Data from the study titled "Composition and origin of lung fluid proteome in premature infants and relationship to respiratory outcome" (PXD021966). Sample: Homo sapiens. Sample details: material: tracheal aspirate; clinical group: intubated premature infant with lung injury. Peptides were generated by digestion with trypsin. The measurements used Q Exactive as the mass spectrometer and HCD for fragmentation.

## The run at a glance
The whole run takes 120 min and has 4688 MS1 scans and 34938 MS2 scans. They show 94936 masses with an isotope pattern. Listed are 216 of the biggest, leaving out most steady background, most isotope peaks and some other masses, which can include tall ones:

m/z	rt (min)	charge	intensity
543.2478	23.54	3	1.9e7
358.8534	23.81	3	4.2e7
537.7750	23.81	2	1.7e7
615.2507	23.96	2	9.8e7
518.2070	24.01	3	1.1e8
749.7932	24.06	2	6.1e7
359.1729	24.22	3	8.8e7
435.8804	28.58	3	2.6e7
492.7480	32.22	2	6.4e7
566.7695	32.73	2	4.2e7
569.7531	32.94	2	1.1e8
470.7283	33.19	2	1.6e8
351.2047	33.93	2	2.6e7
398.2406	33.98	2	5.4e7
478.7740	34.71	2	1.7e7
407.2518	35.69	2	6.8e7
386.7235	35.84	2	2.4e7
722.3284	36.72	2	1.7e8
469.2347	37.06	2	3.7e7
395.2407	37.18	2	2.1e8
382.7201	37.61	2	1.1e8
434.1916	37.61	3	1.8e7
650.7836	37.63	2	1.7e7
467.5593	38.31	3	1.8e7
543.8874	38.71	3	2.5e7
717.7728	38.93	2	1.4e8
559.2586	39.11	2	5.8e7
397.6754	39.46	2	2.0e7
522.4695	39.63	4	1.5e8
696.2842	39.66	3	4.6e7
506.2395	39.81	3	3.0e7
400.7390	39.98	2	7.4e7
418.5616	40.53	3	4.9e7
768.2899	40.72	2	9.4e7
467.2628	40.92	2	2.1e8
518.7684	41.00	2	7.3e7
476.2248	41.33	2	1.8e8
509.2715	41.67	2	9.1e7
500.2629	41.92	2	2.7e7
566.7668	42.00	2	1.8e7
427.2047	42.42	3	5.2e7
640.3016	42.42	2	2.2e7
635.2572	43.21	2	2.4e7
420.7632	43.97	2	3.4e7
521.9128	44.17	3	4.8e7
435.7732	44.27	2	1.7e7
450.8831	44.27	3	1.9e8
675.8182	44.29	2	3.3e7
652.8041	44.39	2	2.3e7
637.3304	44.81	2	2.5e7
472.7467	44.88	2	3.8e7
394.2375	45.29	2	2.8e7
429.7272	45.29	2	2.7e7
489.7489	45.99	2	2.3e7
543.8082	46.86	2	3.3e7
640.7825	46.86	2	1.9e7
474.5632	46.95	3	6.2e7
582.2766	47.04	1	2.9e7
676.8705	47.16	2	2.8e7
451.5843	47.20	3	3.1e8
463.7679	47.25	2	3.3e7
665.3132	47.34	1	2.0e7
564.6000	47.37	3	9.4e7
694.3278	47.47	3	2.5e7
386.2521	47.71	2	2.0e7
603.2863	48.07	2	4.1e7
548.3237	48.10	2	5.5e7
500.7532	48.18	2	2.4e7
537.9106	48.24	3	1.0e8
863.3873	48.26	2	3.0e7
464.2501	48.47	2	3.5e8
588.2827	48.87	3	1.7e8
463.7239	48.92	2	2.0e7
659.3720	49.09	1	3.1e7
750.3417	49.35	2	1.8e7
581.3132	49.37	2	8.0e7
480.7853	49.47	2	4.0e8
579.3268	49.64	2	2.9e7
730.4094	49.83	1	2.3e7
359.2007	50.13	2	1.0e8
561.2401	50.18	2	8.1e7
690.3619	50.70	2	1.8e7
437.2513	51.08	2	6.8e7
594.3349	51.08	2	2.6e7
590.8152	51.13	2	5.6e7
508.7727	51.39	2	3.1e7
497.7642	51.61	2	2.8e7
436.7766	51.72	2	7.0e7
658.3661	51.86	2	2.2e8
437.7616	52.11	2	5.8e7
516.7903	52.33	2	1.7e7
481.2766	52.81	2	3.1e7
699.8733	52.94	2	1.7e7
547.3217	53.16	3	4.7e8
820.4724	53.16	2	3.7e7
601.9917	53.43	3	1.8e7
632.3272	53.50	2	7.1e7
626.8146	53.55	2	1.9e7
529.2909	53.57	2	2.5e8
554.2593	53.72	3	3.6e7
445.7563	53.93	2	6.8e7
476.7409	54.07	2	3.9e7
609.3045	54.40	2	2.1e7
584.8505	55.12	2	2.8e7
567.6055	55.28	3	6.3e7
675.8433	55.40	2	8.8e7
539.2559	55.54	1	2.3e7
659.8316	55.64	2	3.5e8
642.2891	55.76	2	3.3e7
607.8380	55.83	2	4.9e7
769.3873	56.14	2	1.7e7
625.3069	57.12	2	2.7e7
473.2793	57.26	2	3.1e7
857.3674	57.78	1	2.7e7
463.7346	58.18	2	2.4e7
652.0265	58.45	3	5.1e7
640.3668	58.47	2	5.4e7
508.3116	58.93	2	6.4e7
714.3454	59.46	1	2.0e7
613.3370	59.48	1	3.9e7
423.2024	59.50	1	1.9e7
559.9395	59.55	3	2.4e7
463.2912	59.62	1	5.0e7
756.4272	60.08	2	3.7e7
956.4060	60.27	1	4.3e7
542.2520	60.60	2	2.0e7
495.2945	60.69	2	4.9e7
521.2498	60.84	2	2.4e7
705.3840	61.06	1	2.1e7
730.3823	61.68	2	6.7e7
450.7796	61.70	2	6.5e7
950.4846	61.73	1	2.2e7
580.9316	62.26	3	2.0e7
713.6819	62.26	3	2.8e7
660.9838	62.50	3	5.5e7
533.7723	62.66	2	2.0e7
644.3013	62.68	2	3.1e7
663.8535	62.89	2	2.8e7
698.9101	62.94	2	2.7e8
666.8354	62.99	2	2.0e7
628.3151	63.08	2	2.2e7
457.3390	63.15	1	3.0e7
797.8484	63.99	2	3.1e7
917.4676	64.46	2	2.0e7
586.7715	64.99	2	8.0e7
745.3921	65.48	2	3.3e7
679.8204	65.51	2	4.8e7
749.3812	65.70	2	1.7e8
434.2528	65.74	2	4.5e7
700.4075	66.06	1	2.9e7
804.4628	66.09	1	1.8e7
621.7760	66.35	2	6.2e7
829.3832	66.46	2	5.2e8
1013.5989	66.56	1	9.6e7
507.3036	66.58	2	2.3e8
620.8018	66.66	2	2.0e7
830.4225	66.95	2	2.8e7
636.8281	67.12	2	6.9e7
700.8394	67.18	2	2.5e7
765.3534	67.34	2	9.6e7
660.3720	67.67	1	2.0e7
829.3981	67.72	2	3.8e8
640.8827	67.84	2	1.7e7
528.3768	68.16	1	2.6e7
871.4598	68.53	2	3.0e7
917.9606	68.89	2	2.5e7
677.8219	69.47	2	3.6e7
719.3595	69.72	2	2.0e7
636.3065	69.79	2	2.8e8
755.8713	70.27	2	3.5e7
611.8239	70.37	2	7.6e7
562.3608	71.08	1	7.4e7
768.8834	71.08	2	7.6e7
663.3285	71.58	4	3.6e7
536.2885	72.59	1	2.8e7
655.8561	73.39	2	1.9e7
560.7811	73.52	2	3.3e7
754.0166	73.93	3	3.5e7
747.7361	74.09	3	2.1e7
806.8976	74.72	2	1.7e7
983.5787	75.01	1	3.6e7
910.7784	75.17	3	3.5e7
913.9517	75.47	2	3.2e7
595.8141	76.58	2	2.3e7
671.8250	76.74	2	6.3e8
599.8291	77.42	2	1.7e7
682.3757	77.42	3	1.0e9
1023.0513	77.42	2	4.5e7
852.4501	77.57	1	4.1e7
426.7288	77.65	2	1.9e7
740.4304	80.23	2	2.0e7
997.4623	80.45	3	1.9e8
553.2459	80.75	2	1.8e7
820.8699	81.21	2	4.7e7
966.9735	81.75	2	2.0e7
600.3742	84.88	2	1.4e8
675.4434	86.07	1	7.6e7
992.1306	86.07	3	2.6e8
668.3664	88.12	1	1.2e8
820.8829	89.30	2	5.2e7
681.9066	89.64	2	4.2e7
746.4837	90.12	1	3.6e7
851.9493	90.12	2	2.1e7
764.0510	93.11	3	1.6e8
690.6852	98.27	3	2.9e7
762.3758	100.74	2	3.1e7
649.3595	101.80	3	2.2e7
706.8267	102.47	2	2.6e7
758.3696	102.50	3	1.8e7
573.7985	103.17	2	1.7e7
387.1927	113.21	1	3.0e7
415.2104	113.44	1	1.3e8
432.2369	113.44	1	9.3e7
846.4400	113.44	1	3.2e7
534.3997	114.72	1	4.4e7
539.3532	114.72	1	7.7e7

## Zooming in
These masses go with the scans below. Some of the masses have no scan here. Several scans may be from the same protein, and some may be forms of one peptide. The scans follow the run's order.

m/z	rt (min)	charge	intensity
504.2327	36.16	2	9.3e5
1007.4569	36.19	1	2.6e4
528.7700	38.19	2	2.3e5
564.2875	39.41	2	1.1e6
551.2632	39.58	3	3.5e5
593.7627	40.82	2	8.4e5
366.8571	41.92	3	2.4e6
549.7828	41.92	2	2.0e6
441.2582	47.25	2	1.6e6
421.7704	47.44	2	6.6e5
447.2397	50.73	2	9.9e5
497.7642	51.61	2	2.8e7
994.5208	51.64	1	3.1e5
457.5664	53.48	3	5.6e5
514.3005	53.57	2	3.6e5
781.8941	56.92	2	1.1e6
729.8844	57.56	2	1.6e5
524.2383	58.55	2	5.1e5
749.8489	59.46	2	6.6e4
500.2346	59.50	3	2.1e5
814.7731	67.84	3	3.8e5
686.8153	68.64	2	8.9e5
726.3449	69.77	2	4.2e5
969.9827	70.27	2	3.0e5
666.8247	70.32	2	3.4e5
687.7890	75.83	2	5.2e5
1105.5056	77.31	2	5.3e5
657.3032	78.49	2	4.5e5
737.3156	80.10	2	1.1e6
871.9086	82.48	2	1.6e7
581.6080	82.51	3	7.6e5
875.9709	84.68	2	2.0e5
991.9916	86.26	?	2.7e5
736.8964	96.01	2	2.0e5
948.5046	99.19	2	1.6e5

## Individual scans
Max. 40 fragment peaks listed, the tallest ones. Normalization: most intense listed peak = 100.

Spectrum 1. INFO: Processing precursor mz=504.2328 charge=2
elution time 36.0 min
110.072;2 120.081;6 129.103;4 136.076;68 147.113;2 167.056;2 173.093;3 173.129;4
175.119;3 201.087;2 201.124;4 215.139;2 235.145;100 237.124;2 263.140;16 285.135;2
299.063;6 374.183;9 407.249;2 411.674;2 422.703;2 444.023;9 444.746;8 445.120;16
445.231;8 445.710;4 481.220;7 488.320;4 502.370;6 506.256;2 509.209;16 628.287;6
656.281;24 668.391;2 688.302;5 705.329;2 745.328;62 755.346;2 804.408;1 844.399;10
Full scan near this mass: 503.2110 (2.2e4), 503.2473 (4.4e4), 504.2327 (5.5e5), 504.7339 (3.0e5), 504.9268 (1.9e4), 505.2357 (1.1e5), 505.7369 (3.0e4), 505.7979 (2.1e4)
Rank 1: YVGGQEHFA [confident]
Source protein: Alpha-1-acid glycoprotein 1 (ORM1, P02763)
Matched peaks: imm. H (110.072); imm. F (120.081); imm. Y (136.076); a2 (235.145); y2 (237.124); b2 (263.140); internal HF (285.135); y3 (374.183); y8²⁺ (422.703); y6 (688.302); y7 (745.328); y8 (844.399)

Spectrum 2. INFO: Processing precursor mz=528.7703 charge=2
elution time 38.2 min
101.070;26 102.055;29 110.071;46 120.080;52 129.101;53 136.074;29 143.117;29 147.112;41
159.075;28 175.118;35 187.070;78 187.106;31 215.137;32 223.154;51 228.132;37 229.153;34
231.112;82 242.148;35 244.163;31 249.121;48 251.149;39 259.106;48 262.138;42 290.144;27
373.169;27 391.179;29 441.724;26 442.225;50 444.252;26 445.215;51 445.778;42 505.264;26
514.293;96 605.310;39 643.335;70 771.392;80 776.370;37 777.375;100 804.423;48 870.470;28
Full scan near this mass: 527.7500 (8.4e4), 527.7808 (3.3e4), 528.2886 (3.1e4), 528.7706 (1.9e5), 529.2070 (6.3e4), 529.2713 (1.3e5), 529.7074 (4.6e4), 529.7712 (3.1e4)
Rank 1: GEVQEPELR [confident]
Source protein: Zinc-alpha-2-glycoprotein (AZGP1, P25311)
Matched peaks: imm. Q (101.070); imm. E (102.055); a2 (159.075); y1 (175.118); b2 (187.070); y4 (514.293); y5 (643.335); y6 (771.392)

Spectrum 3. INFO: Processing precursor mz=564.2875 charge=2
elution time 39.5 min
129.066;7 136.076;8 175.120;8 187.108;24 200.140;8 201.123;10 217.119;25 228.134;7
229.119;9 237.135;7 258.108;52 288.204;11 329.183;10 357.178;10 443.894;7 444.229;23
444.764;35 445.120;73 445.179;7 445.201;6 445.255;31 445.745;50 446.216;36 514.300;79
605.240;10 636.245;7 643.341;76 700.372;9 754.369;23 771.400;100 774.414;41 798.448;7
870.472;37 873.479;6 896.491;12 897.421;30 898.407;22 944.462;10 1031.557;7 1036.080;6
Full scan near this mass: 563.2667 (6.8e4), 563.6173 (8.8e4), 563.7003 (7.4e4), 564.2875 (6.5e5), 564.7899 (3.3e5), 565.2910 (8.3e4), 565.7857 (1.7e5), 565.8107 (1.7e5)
Compared with scan 2, this peptide measures about 71.03 Da heavier. The peaks in common include scan 2's y1, y4, y5 and y6. Shifted by that mass: scan 2's b2 to 258.108 (b3 here).
Rank 1: AGEVQEPELR [confident]
Source protein: Zinc-alpha-2-glycoprotein (AZGP1, P25311)
Matched peaks: b2 (129.066); y1 (175.120); internal VQ-CO (200.140); internal EV-CO (201.123); internal VQ (228.134); internal EV (229.119); b3 (258.108); y2 (288.204); a4 (329.183); b4 (357.178); y4 (514.300); y5 (643.341); y6-NH3 (754.369); y6 (771.400); y7 (870.472)

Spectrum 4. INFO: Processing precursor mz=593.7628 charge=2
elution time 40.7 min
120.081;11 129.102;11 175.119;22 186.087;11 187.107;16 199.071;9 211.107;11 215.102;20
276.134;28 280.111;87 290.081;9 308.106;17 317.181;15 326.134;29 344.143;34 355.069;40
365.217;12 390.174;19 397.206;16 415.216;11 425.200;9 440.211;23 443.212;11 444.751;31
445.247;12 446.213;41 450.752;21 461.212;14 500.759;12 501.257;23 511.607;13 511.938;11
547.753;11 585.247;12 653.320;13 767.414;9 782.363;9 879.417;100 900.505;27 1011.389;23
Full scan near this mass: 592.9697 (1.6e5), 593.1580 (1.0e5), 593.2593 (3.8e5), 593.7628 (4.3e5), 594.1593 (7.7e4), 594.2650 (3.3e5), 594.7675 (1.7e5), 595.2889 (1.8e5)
Rank 1: C[Carbamidomethyl]FPEYTGANK [leaning]
Source protein: Guanine nucleotide-binding protein G(i) subunit alpha-2 (GNAI2, P04899), if the peptide is right
Matched peaks: imm. F (120.081); y1-H2O (129.102); a2 (280.111); b2 (308.106); y8²⁺ (440.211); parent-NH3²⁺ (585.247); y6 (653.320); y7 (782.363); y8 (879.417)

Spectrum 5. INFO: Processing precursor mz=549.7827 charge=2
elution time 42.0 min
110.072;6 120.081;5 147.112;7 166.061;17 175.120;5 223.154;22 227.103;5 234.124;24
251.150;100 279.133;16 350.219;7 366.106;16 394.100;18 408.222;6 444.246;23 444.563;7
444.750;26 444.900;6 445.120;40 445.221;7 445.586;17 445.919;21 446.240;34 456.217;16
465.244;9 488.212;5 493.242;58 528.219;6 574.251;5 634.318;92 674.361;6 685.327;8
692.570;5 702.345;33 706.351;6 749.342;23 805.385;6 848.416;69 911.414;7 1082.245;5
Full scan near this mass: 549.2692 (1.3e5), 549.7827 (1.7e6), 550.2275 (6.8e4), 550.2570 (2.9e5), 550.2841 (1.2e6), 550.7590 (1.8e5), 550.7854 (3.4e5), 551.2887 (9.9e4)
Rank 1: LHVDPENFK [confident]
Source protein: Hemoglobin subunit gamma-2 (HBG2, P69892) (or a close relative)
Matched peaks: imm. H (110.072); imm. F (120.081); y1 (147.112); a2 (223.154); internal PE (227.103); b2 (251.150); b3 (350.219); y3 (408.222); b4 (465.244); internal PENF (488.212); y8²⁺ (493.242); y5 (634.318); y6 (749.342); b7 (805.385); y7 (848.416)

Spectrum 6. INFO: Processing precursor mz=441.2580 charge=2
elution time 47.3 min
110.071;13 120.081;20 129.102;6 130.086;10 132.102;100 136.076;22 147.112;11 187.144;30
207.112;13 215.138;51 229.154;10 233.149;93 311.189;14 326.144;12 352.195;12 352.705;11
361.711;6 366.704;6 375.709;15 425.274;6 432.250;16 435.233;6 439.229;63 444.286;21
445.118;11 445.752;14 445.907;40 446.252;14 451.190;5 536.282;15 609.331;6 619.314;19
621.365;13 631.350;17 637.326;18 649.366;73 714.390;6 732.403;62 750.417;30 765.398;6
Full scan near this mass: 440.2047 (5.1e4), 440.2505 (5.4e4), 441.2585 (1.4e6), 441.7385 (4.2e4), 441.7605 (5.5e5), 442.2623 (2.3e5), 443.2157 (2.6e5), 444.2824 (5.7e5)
Rank 1: ITHSPLTI [confident]
Source protein: Guanine nucleotide-binding protein G(i) subunit alpha-2 (GNAI2, P04899)
Matched peaks: imm. H (110.071); y1 (132.102); a2 (187.144); b2 (215.138); y2 (233.149); internal THS (326.144); b3 (352.195); b7-H2O²⁺ (366.704); b7²⁺ (375.709); y4-H2O (425.274); parent-H2O²⁺ (432.250); internal HSPL (435.233); b4 (439.229); b5 (536.282); b6-H2O (631.350); b6 (649.366); b7-H2O (732.403); b7 (750.417)

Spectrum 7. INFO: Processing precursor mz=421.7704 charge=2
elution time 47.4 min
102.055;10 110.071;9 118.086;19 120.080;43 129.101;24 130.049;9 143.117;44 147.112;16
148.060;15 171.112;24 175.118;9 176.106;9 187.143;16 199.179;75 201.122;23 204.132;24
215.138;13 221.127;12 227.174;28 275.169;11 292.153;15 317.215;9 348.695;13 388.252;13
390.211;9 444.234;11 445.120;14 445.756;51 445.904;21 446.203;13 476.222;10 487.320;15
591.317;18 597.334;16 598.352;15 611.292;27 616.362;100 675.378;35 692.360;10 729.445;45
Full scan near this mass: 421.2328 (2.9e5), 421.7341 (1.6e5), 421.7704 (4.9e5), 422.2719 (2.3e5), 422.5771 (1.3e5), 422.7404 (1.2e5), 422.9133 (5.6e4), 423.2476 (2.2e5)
Rank 1: ILEVLQK [doubtful]; IIEVLQK [doubtful]; ILEVIQK [doubtful]
Source protein: Mast cell-expressed membrane protein 1 (MCEMP1, Q8IX19) (or a close relative)
Matched peaks under the best match: imm. E (102.055); y1-H2O (129.101); y1 (147.112); a2 (199.179); b2 (227.174); y2 (275.169); y3 (388.252); y4 (487.320); y5-H2O (598.352); y5 (616.362); y6 (729.445)

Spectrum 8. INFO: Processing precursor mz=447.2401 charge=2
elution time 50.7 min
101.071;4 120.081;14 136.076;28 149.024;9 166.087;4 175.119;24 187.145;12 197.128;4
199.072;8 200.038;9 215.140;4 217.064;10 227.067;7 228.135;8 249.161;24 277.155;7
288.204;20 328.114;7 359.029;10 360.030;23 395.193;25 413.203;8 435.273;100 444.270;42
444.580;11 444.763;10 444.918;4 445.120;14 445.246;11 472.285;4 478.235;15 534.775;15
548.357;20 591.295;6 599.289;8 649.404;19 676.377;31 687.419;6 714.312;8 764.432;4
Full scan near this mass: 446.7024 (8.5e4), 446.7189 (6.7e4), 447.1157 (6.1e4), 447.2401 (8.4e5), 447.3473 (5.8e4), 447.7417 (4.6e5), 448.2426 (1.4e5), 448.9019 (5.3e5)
Rank 1: EDTIFLR [confident]
Source protein: Alpha-1-acid glycoprotein 1 (ORM1, P02763) (or a close relative)
Matched peaks: imm. F (120.081); y1 (175.119); b2-H2O (227.067); y2 (288.204); b3-H2O (328.114); y3 (435.273); y4 (548.357); y5 (649.404); y6 (764.432)

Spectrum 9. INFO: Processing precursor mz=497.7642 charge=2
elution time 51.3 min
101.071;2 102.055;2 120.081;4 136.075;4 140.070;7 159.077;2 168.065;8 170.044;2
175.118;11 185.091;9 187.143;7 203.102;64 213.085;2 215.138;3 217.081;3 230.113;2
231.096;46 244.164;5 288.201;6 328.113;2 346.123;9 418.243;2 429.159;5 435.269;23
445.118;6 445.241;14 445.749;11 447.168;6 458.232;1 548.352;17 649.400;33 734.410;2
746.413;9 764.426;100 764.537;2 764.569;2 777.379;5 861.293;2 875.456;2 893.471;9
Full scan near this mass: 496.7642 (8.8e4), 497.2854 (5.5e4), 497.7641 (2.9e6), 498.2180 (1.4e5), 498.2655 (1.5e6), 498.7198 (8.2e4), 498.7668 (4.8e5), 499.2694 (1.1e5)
Compared with scan 8, the neutral mass is about 101.05 Da heavier. Shared peaks include scan 8's y1, y2, y3, y4, y5 and y6.
Rank 1: TEDTIFLR [confident]
Source protein: Alpha-1-acid glycoprotein 1 (ORM1, P02763) (or a close relative)
Matched peaks: imm. E (102.055); imm. F (120.081); y1 (175.118); internal TI-CO (187.143); a2 (203.102); b2-H2O (213.085); internal TI (215.138); internal DT (217.081); b2 (231.096); y2 (288.201); b3-H2O (328.113); b3 (346.123); y3-NH3 (418.243); b4-H2O (429.159); y3 (435.269); b4 (447.168); y4 (548.352); y5 (649.400); y6-H2O (746.413); y6 (764.426); y7-H2O (875.456); y7 (893.471)

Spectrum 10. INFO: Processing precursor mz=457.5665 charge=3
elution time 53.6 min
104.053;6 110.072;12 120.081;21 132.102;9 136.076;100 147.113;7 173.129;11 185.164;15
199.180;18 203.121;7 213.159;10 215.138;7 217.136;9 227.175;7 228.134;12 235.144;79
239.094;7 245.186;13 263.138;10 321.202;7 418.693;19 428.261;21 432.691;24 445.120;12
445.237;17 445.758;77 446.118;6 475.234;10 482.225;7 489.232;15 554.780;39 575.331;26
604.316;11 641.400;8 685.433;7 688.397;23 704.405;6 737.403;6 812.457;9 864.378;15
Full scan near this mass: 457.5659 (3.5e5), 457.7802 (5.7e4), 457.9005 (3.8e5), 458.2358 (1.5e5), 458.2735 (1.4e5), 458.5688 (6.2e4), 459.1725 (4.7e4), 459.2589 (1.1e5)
Against scan 1, this peptide measures about 363.23 Da heavier. Shared peaks include that scan's b2. Moved by the same mass, divided by the ion's charge: that scan's y3 to 737.403 (y6 here), y8²⁺ to 604.316 (y11²⁺ here).
Rank 1: YVGGQEHFAHLL [leaning]
Source protein: Alpha-1-acid glycoprotein 1 (ORM1, P02763), if the peptide is right
Matched peaks: imm. H (110.072); imm. F (120.081); y1 (132.102); imm. Y (136.076); y2-H2O (227.175); a2 (235.144); y2 (245.186); b2 (263.138); y10²⁺ (554.780); y11²⁺ (604.316); y6 (737.403)

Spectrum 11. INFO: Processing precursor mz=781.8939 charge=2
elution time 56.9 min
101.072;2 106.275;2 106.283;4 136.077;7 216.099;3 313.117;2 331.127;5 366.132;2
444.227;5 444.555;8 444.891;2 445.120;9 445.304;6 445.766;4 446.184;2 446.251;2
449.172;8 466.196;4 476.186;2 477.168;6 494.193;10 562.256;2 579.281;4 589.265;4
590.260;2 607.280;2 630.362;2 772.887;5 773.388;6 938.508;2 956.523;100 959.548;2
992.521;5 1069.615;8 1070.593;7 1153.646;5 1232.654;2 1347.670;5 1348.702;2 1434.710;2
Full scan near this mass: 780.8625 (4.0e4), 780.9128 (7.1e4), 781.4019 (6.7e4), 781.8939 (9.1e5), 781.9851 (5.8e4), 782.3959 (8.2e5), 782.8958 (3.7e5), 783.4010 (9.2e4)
Rank 1: QSDYIPTQQDVLR [confident]
Source protein: Guanine nucleotide-binding protein G(i) subunit alpha-2 (GNAI2, P04899)
Matched peaks: a1 (101.072); imm. Y (136.077); b2 (216.099); b3-H2O (313.117); b3 (331.127); internal SDY (366.132); a4 (466.196); b4-H2O (476.186); b4-NH3 (477.168); b4 (494.193); a5 (579.281); b5-H2O (589.265); b5-NH3 (590.260); b5 (607.280); y5 (630.362); parent-H2O²⁺ (772.887); parent-NH3²⁺ (773.388); y8-H2O (938.508); y8 (956.523); y9 (1069.615); y10 (1232.654); y11 (1347.670); y12 (1434.710)

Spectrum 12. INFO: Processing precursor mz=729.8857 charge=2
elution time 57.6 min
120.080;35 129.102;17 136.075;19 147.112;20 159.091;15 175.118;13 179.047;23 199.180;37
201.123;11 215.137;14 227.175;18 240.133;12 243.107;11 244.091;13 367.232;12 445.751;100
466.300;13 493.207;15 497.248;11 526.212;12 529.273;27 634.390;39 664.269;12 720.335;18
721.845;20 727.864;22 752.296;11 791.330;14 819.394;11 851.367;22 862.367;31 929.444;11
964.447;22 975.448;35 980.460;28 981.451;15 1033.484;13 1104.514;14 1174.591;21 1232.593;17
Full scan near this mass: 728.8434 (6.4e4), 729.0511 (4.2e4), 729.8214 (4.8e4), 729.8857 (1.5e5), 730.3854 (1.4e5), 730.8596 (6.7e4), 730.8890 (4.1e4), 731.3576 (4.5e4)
Rank 1: LIGTVLAM[Oxidation]DPDAAR [fairly confident]
Source protein: Cadherin-5 (CDH5, P33151)
Matched peaks: y1 (175.118); a2 (199.180); b2 (227.175); b4-H2O (367.232); b5-H2O (466.300); y5 (529.273); y7 (791.330); y8 (862.367); y9 (975.448); y12 (1232.593)

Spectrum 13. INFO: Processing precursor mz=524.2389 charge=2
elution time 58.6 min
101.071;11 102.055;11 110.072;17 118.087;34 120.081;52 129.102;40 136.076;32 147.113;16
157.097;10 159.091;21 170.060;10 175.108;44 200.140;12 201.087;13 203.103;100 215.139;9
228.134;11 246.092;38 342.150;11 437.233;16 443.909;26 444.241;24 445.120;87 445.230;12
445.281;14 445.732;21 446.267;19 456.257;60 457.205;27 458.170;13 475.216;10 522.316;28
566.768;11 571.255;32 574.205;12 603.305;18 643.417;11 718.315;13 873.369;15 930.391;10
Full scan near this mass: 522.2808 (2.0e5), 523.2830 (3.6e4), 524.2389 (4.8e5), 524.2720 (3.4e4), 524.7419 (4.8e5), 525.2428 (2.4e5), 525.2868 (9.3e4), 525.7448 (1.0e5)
Rank 1: WIHC[Carbamidomethyl]FEGV [tentative]
Source protein: Guanine nucleotide-binding protein G(i) subunit alpha-2 (GNAI2, P04899) (or a close relative), if the peptide is right
Matched peaks: imm. E (102.055); imm. H (110.072); y1 (118.087); imm. F (120.081); y2-H2O (157.097); imm. W (159.091); y2 (175.108); b3 (437.233); internal HC[Carbamidomethyl]FE (574.205); b6 (873.369); b7 (930.391)

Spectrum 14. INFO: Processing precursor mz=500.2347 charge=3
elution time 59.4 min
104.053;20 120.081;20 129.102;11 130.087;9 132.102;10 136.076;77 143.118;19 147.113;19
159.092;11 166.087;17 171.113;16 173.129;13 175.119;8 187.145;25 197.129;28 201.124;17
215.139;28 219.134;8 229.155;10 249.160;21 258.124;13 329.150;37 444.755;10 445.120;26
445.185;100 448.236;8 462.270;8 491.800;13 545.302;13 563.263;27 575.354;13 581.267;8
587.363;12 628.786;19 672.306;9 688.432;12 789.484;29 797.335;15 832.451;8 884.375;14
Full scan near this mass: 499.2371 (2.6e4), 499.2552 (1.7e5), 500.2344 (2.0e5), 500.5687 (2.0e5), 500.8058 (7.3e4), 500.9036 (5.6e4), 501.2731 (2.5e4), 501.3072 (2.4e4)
Rank 1: ELMDDYHFTSIK [fairly confident]
Source protein: Myeloid cell nuclear differentiation antigen (MNDA, P41218)
Matched peaks: imm. M (104.053); imm. F (120.081); y1-H2O (129.102); y1-NH3 (130.087); imm. Y (136.076); y1 (147.113); a2 (215.139); y7²⁺ (448.236); y9²⁺ (563.263); y10²⁺ (628.786)

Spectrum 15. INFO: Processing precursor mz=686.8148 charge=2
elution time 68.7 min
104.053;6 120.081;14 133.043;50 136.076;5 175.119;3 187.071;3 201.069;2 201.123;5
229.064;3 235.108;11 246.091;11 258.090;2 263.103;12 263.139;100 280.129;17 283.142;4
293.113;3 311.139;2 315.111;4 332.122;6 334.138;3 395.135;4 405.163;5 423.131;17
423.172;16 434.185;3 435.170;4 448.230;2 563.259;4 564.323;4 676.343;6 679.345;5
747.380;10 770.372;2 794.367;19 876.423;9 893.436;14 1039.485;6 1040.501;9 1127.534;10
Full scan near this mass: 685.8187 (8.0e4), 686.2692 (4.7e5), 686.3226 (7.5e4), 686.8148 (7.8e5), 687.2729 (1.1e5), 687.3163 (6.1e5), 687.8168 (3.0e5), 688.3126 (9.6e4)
Rank 1: GEFYEALDC[Carbamidomethyl]LR [confident]
Source protein: Alpha-1-acid glycoprotein 1 (ORM1, P02763)
Matched peaks: imm. F (120.081); imm. C(cam) (133.043); imm. Y (136.076); y1 (175.119); b2 (187.071); b3 (334.138); y3 (448.230); y4 (563.259); y5 (676.343); y6 (747.380); y7 (876.423); y8 (1039.485)

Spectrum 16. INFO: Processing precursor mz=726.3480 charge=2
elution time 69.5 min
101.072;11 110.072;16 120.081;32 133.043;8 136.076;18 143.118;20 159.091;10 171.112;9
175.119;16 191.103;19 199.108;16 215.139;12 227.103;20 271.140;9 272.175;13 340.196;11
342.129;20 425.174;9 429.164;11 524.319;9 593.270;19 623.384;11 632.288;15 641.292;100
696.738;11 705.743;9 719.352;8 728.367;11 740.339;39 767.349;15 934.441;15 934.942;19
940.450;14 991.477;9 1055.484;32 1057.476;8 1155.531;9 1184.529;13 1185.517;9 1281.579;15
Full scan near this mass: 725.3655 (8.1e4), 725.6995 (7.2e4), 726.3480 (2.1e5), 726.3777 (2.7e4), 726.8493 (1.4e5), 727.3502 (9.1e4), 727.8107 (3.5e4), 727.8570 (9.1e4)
Rank 1: GIPEDSIFTMADR [confident]
Source protein: Protein AMBP (AMBP, P02760)
Matched peaks: imm. F (120.081); a2 (143.118); b2 (171.112); y1 (175.119); internal PE-CO (199.108); internal PE (227.103); internal PED (342.129); internal PEDS (429.164); y5 (593.270); y11-H2O²⁺ (632.288); y11²⁺ (641.292); y6 (740.339); y8 (940.450); y9 (1055.484); y10 (1184.529); y11 (1281.579)

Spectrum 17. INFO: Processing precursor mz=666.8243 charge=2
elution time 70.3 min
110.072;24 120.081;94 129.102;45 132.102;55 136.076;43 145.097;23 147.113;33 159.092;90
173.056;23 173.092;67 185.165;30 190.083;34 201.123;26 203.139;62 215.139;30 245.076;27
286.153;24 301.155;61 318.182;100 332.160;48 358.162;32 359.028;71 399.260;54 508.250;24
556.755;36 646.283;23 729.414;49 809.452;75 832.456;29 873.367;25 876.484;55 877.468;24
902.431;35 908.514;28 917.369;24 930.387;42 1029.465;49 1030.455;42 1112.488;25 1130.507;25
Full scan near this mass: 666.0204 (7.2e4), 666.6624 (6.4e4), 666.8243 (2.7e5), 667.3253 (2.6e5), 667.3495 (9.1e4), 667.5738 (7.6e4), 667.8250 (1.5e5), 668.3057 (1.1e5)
Rank 1: WIHC[Carbamidomethyl]FEGVTAI [confident]
Source protein: Guanine nucleotide-binding protein G(i) subunit alpha-2 (GNAI2, P04899) (or a close relative)
Matched peaks: imm. H (110.072); imm. F (120.081); y1 (132.102); imm. W (159.092); y2 (203.139); b9-H2O²⁺ (556.755); b6 (873.367); b7 (930.387); b8 (1029.465); b9-H2O (1112.488); b9 (1130.507)

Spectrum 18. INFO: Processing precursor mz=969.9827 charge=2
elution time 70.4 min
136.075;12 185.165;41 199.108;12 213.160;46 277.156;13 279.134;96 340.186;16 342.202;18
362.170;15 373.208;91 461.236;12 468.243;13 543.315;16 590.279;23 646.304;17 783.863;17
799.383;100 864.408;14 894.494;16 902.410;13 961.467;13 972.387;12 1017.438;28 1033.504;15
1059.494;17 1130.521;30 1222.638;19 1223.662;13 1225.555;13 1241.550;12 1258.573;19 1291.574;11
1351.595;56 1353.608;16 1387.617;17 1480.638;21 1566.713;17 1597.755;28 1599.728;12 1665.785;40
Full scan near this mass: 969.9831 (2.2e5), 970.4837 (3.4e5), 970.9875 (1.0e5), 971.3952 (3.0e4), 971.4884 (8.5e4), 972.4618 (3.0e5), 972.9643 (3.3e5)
Rank 1: IVEPLEQLDDEDGLPEK [confident]
Source protein: Splicing factor, proline- and glutamine-rich (SFPQ, P23246)
Matched peaks: a2 (185.165); b2 (213.160); internal EPL (340.186); b3 (342.202); y3 (373.208); internal PLEQ (468.243); y5 (543.315); y14²⁺ (799.383); y8 (902.410); parent-NH3²⁺ (961.467); y9 (1017.438); y10 (1130.521); y11-NH3 (1241.550); y11 (1258.573); y12 (1387.617); y14 (1597.755)

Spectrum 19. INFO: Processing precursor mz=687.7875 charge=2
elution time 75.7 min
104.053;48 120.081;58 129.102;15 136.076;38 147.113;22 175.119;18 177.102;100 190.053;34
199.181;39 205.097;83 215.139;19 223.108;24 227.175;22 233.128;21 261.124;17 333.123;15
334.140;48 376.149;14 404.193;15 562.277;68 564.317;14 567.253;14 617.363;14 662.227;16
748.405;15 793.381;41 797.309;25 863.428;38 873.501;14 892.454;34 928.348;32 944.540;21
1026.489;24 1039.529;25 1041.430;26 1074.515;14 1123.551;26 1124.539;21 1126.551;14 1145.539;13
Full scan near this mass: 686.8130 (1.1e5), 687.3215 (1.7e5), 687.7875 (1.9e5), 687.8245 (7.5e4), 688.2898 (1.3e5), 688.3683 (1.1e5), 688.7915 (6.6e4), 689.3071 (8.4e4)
Rank 1: GFELMDDYHFT [confident]
Source protein: Myeloid cell nuclear differentiation antigen (MNDA, P41218)
Matched peaks: imm. M (104.053); imm. F (120.081); imm. Y (136.076); a2 (177.102); b2 (205.097); b3 (334.140); y3 (404.193); y4 (567.253); y6 (797.309); y7 (928.348); y8 (1041.430)

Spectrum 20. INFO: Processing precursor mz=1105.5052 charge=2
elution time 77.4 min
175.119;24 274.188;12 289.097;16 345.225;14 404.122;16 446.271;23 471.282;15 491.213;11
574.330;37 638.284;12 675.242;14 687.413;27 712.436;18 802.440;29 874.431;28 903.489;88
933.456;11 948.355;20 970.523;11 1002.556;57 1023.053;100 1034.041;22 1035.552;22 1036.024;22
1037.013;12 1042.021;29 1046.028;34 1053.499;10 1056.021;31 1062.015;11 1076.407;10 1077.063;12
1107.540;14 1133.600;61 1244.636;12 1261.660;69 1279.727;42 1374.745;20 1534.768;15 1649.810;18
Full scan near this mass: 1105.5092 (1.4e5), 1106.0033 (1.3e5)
Rank 1: unassigned

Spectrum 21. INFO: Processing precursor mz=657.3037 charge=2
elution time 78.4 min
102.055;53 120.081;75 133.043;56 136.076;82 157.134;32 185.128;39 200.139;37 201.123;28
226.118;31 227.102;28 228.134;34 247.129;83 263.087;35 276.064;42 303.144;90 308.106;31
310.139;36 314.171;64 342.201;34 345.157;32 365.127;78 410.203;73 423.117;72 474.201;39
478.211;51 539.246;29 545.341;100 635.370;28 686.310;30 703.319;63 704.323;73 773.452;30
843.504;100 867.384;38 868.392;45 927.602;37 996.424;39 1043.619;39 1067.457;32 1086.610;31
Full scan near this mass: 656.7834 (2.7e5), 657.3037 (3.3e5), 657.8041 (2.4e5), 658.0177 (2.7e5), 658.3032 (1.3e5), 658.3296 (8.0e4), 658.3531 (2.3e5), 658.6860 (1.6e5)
Rank 1: EQLGEFYEALD [tentative]
Source protein: Alpha-1-acid glycoprotein 1 (ORM1, P02763) (or a close relative), if the peptide is right
Matched peaks: a1 (102.055); imm. F (120.081); imm. Y (136.076); y2 (247.129); internal EAL (314.171); b4-H2O (410.203); b5-H2O (539.246); b6-H2O (686.310); b6 (704.323); b7 (867.384); b8 (996.424); b9 (1067.457)

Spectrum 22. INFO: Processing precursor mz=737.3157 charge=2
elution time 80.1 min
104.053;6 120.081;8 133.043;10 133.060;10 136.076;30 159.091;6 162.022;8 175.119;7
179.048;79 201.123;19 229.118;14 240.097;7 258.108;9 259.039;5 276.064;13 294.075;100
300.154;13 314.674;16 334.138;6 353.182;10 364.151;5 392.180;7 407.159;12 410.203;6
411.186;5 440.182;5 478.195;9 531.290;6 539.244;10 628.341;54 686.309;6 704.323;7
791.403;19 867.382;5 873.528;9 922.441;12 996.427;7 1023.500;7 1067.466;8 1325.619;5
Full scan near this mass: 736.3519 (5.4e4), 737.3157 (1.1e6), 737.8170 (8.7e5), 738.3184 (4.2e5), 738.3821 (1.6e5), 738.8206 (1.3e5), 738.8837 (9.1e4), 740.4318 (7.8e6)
Rank 1: EQLGEFYEALDC[Carbamidomethyl] [confident]
Source protein: Alpha-1-acid glycoprotein 1 (ORM1, P02763) (or a close relative)
Matched peaks: imm. F (120.081); imm. C(cam) (133.043); imm. Y (136.076); y1 (179.048); internal LD-CO (201.123); internal LD (229.118); b2-H2O (240.097); b2 (258.108); y2-H2O (276.064); y2 (294.075); internal LGE (300.154); internal GEF (334.138); b3-H2O (353.182); internal YEA (364.151); y3 (407.159); b4-H2O (410.203); b4-NH3 (411.186); internal EFY (440.182); y4 (478.195); b5-H2O (539.244); b6-H2O (686.309); b6 (704.323); b7 (867.382); b8 (996.427); b9 (1067.466)

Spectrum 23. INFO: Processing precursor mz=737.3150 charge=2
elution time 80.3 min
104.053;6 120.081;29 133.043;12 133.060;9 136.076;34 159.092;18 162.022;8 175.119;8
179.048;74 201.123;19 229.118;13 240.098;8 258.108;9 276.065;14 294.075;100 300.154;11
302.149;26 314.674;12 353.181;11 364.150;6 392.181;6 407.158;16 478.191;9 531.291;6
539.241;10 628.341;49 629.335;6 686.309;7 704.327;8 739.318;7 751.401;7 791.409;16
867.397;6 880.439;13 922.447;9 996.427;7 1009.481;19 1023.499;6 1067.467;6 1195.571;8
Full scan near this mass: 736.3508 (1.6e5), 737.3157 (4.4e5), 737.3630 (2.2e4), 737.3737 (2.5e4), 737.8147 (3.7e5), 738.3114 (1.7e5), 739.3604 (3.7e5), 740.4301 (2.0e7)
Same precursor as scan 22 and at about the same time. The peaks in common include that scan's b6, b7, b8, b9, y1, y2, y3 and y4.
Rank 1: EQLGEFYEALDC[Carbamidomethyl] [confident]
Source protein: Alpha-1-acid glycoprotein 1 (ORM1, P02763) (or a close relative)
Matched peaks: imm. F (120.081); imm. C(cam) (133.043); imm. Y (136.076); y1 (179.048); internal LD-CO (201.123); internal LD (229.118); b2-H2O (240.098); b2 (258.108); y2-H2O (276.065); y2 (294.075); internal LGE (300.154); b3-H2O (353.181); internal YEA (364.150); y3 (407.158); y4 (478.191); b5-H2O (539.241); b6-H2O (686.309); b6 (704.327); b7 (867.397); b8 (996.427); b9 (1067.467)

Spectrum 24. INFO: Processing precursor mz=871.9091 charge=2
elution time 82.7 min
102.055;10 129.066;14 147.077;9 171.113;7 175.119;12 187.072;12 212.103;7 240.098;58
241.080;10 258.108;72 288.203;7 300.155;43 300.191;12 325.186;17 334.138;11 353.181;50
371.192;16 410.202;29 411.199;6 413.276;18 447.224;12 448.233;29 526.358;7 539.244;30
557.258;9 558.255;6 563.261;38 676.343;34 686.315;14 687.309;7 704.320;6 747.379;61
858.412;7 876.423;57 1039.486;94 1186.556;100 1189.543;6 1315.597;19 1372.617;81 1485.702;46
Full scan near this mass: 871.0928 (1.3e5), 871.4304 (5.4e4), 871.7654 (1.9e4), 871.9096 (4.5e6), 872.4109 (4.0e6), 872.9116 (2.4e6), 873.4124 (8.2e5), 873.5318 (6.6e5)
Relative to scan 22, the neutral mass is about 269.19 Da heavier. Shared peaks include scan 22's b2 and b6. Shifted by that mass: that scan's y1 to 448.233 (y3 here), y2 to 563.261 (y4 here), y3 to 676.343 (y5 here), y4 to 747.379 (y6 here).
Rank 1: EQLGEFYEALDC[Carbamidomethyl]LR [confident]
Source protein: Alpha-1-acid glycoprotein 1 (ORM1, P02763)
Matched peaks: a1 (102.055); internal LG (171.113); y1 (175.119); internal GE (187.072); b2-H2O (240.098); b2-NH3 (241.080); b2 (258.108); y2 (288.203); internal LGE (300.155); internal GEF (334.138); b3-H2O (353.181); b3 (371.192); b4-H2O (410.202); internal LGEF (447.224); y3 (448.233); b5-H2O (539.244); b5 (557.258); y4 (563.261); y5 (676.343); b6-H2O (686.315); b6 (704.320); y6 (747.379); y7-H2O (858.412); y7 (876.423); y8 (1039.486); y9 (1186.556); y10 (1315.597); y11 (1372.617); y12 (1485.702)

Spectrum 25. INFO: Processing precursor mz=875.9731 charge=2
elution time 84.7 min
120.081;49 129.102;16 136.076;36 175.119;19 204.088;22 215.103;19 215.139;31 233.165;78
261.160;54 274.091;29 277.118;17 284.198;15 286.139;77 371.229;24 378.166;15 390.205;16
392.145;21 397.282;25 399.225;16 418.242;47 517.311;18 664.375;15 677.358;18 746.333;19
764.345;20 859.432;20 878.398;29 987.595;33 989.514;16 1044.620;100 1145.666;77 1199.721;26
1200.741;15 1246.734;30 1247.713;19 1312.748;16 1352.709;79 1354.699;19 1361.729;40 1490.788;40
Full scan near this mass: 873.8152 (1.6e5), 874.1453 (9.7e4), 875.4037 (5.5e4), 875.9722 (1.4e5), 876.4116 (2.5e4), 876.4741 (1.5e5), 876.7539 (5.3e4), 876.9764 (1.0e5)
Rank 1: IFEDTTGLPLFVGSVR [confident]
Source protein: Alpha-2-antiplasmin (SERPINF2, P08697)
Matched peaks: imm. F (120.081); y1 (175.119); a2 (233.165); b2 (261.160); internal FE (277.118); b3 (390.205); internal FED (392.145); y4 (418.242); y5 (517.311); y6 (664.375); b7-H2O (746.333); b7 (764.345); b8-H2O (859.432); y9 (987.595); y10 (1044.620); y11 (1145.666); y12 (1246.734); y13 (1361.729); y14 (1490.788)

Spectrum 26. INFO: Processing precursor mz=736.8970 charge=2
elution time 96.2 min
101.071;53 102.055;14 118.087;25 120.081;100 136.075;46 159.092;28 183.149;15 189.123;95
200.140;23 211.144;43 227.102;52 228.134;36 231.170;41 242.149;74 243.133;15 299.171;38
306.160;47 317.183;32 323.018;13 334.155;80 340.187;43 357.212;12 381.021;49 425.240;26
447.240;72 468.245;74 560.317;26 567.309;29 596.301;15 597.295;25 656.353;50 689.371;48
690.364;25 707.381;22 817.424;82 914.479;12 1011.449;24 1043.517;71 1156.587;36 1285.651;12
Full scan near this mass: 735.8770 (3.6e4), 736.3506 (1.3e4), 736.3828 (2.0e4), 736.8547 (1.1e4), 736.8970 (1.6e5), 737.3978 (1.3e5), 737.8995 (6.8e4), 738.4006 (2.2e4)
Rank 1: WFLLEQPEIQVA [confident]
Source protein: Alpha-2-antiplasmin (SERPINF2, P08697)
Matched peaks: imm. Q (101.071); imm. E (102.055); imm. F (120.081); imm. W (159.092); y2 (189.123); internal QV-CO (200.140); internal PE (227.102); internal QV (228.134); internal IQ (242.149); internal LE (243.133); y3-H2O (299.171); a2 (306.160); y3 (317.183); b2 (334.155); internal PEI (340.187); b3 (447.240); internal LEQP (468.245); b4 (560.317); y6 (656.353); b5 (689.371); b6 (817.424); b7 (914.479); b8 (1043.517); b9 (1156.587)

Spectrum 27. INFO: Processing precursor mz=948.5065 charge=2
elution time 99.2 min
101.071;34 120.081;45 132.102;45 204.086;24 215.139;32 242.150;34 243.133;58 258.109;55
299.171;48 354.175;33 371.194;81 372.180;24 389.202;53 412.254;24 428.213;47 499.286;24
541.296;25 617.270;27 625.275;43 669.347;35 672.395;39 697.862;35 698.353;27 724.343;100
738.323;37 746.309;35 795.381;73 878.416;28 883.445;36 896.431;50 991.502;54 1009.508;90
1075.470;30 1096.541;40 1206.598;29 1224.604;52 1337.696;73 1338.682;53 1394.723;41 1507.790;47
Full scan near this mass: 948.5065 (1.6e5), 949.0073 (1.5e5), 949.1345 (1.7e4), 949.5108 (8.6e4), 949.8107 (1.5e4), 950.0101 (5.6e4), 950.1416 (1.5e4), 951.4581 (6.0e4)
Rank 1: HQMDLVATLSQLGLQEL [fairly confident]
Source protein: Alpha-2-antiplasmin (SERPINF2, P08697)
Matched peaks: imm. Q (101.071); y1 (132.102); internal TL (215.139); internal QL (242.150); y2-H2O (243.133); internal QE (258.109); internal QLG (299.171); y3-H2O (371.194); y3-NH3 (372.180); y3 (389.202); internal QLGL (412.254); internal GLQE (428.213); y5-H2O (541.296); b5 (625.275); b12²⁺ (669.347); y6 (672.395); b13²⁺ (697.862); b6 (724.343); b7 (795.381); b8-H2O (878.416); b8 (896.431); b9-H2O (991.502); b9 (1009.508); b10 (1096.541); b11-H2O (1206.598); b11 (1224.604); b12 (1337.696); b13 (1394.723); b14 (1507.790)

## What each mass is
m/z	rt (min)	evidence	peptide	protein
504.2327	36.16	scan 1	YVGGQEHFA	ORM1
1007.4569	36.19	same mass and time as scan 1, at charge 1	YVGGQEHFA	ORM1
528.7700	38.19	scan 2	GEVQEPELR	AZGP1
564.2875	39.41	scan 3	AGEVQEPELR	AZGP1
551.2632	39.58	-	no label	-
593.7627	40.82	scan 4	C[Carbamidomethyl]FPEYTGANK (uncertain)	GNAI2, if the peptide is right
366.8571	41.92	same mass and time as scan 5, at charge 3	LHVDPENFK	HBG2 (or a close relative)
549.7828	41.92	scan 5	LHVDPENFK	HBG2 (or a close relative)
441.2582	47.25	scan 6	ITHSPLTI	GNAI2
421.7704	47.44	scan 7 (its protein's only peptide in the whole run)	ILEVLQK (I or L uncertain)	MCEMP1 (or a close relative) (rests on one peptide)
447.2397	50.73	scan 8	EDTIFLR	ORM1 (or a close relative)
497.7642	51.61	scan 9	TEDTIFLR	ORM1 (or a close relative)
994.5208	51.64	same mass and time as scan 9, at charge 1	TEDTIFLR	ORM1 (or a close relative)
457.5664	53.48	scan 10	YVGGQEHFAHLL (uncertain)	ORM1, if the peptide is right
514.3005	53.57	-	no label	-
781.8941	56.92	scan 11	QSDYIPTQQDVLR	GNAI2
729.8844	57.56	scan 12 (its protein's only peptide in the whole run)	LIGTVLAM[Oxidation]DPDAAR	CDH5 (rests on one peptide)
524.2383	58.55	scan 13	WIHC[Carbamidomethyl]FEGV (only a guess)	GNAI2 (or a close relative), if the peptide is right
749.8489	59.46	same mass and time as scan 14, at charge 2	ELMDDYHFTSIK	MNDA
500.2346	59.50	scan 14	ELMDDYHFTSIK	MNDA
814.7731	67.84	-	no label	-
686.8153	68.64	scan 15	GEFYEALDC[Carbamidomethyl]LR	ORM1
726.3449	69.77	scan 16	GIPEDSIFTMADR	AMBP
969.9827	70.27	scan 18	IVEPLEQLDDEDGLPEK	SFPQ
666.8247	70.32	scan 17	WIHC[Carbamidomethyl]FEGVTAI	GNAI2 (or a close relative)
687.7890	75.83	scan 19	GFELMDDYHFT	MNDA
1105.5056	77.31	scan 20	no label	-
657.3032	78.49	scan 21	EQLGEFYEALD (uncertain)	ORM1 (or a close relative), if the peptide is right
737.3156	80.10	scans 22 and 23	EQLGEFYEALDC[Carbamidomethyl]	ORM1 (or a close relative)
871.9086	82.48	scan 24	EQLGEFYEALDC[Carbamidomethyl]LR	ORM1
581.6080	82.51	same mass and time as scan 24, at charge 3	EQLGEFYEALDC[Carbamidomethyl]LR	ORM1
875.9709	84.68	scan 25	IFEDTTGLPLFVGSVR	SERPINF2
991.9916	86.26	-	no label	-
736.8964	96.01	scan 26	WFLLEQPEIQVA	SERPINF2
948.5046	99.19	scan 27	HQMDLVATLSQLGLQEL	SERPINF2

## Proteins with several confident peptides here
- Scans 1, 8, 9, 15, 22, 23 and 24: 6 peptides of Alpha-1-acid glycoprotein 1 (ORM1, P02763). These scans cover residues 74-81, 109-117 and 154-167 of its 201 residues. 3 of the peptides could also come from a close relative. Scans 10 and 21 may belong here too.
- Scans 2 and 3: 2 peptides of Zinc-alpha-2-glycoprotein (AZGP1, P25311). These scans cover residues 242-251 of its 298 residues.
- Scans 6, 11 and 17: 3 peptides of Guanine nucleotide-binding protein G(i) subunit alpha-2 (GNAI2, P04899). These scans cover residues 165-177, 212-222 and 279-286 of its 355 residues. 1 of the peptides could also come from a close relative. Scans 4 and 13 may belong here too.
- Scans 14 and 19: 2 peptides of Myeloid cell nuclear differentiation antigen (MNDA, P41218). These scans cover residues 13-26 of its 407 residues.
- Scans 25, 26 and 27: 3 peptides of Alpha-2-antiplasmin (SERPINF2, P08697). These scans cover residues 277-288, 343-359 and 419-434 of its 491 residues.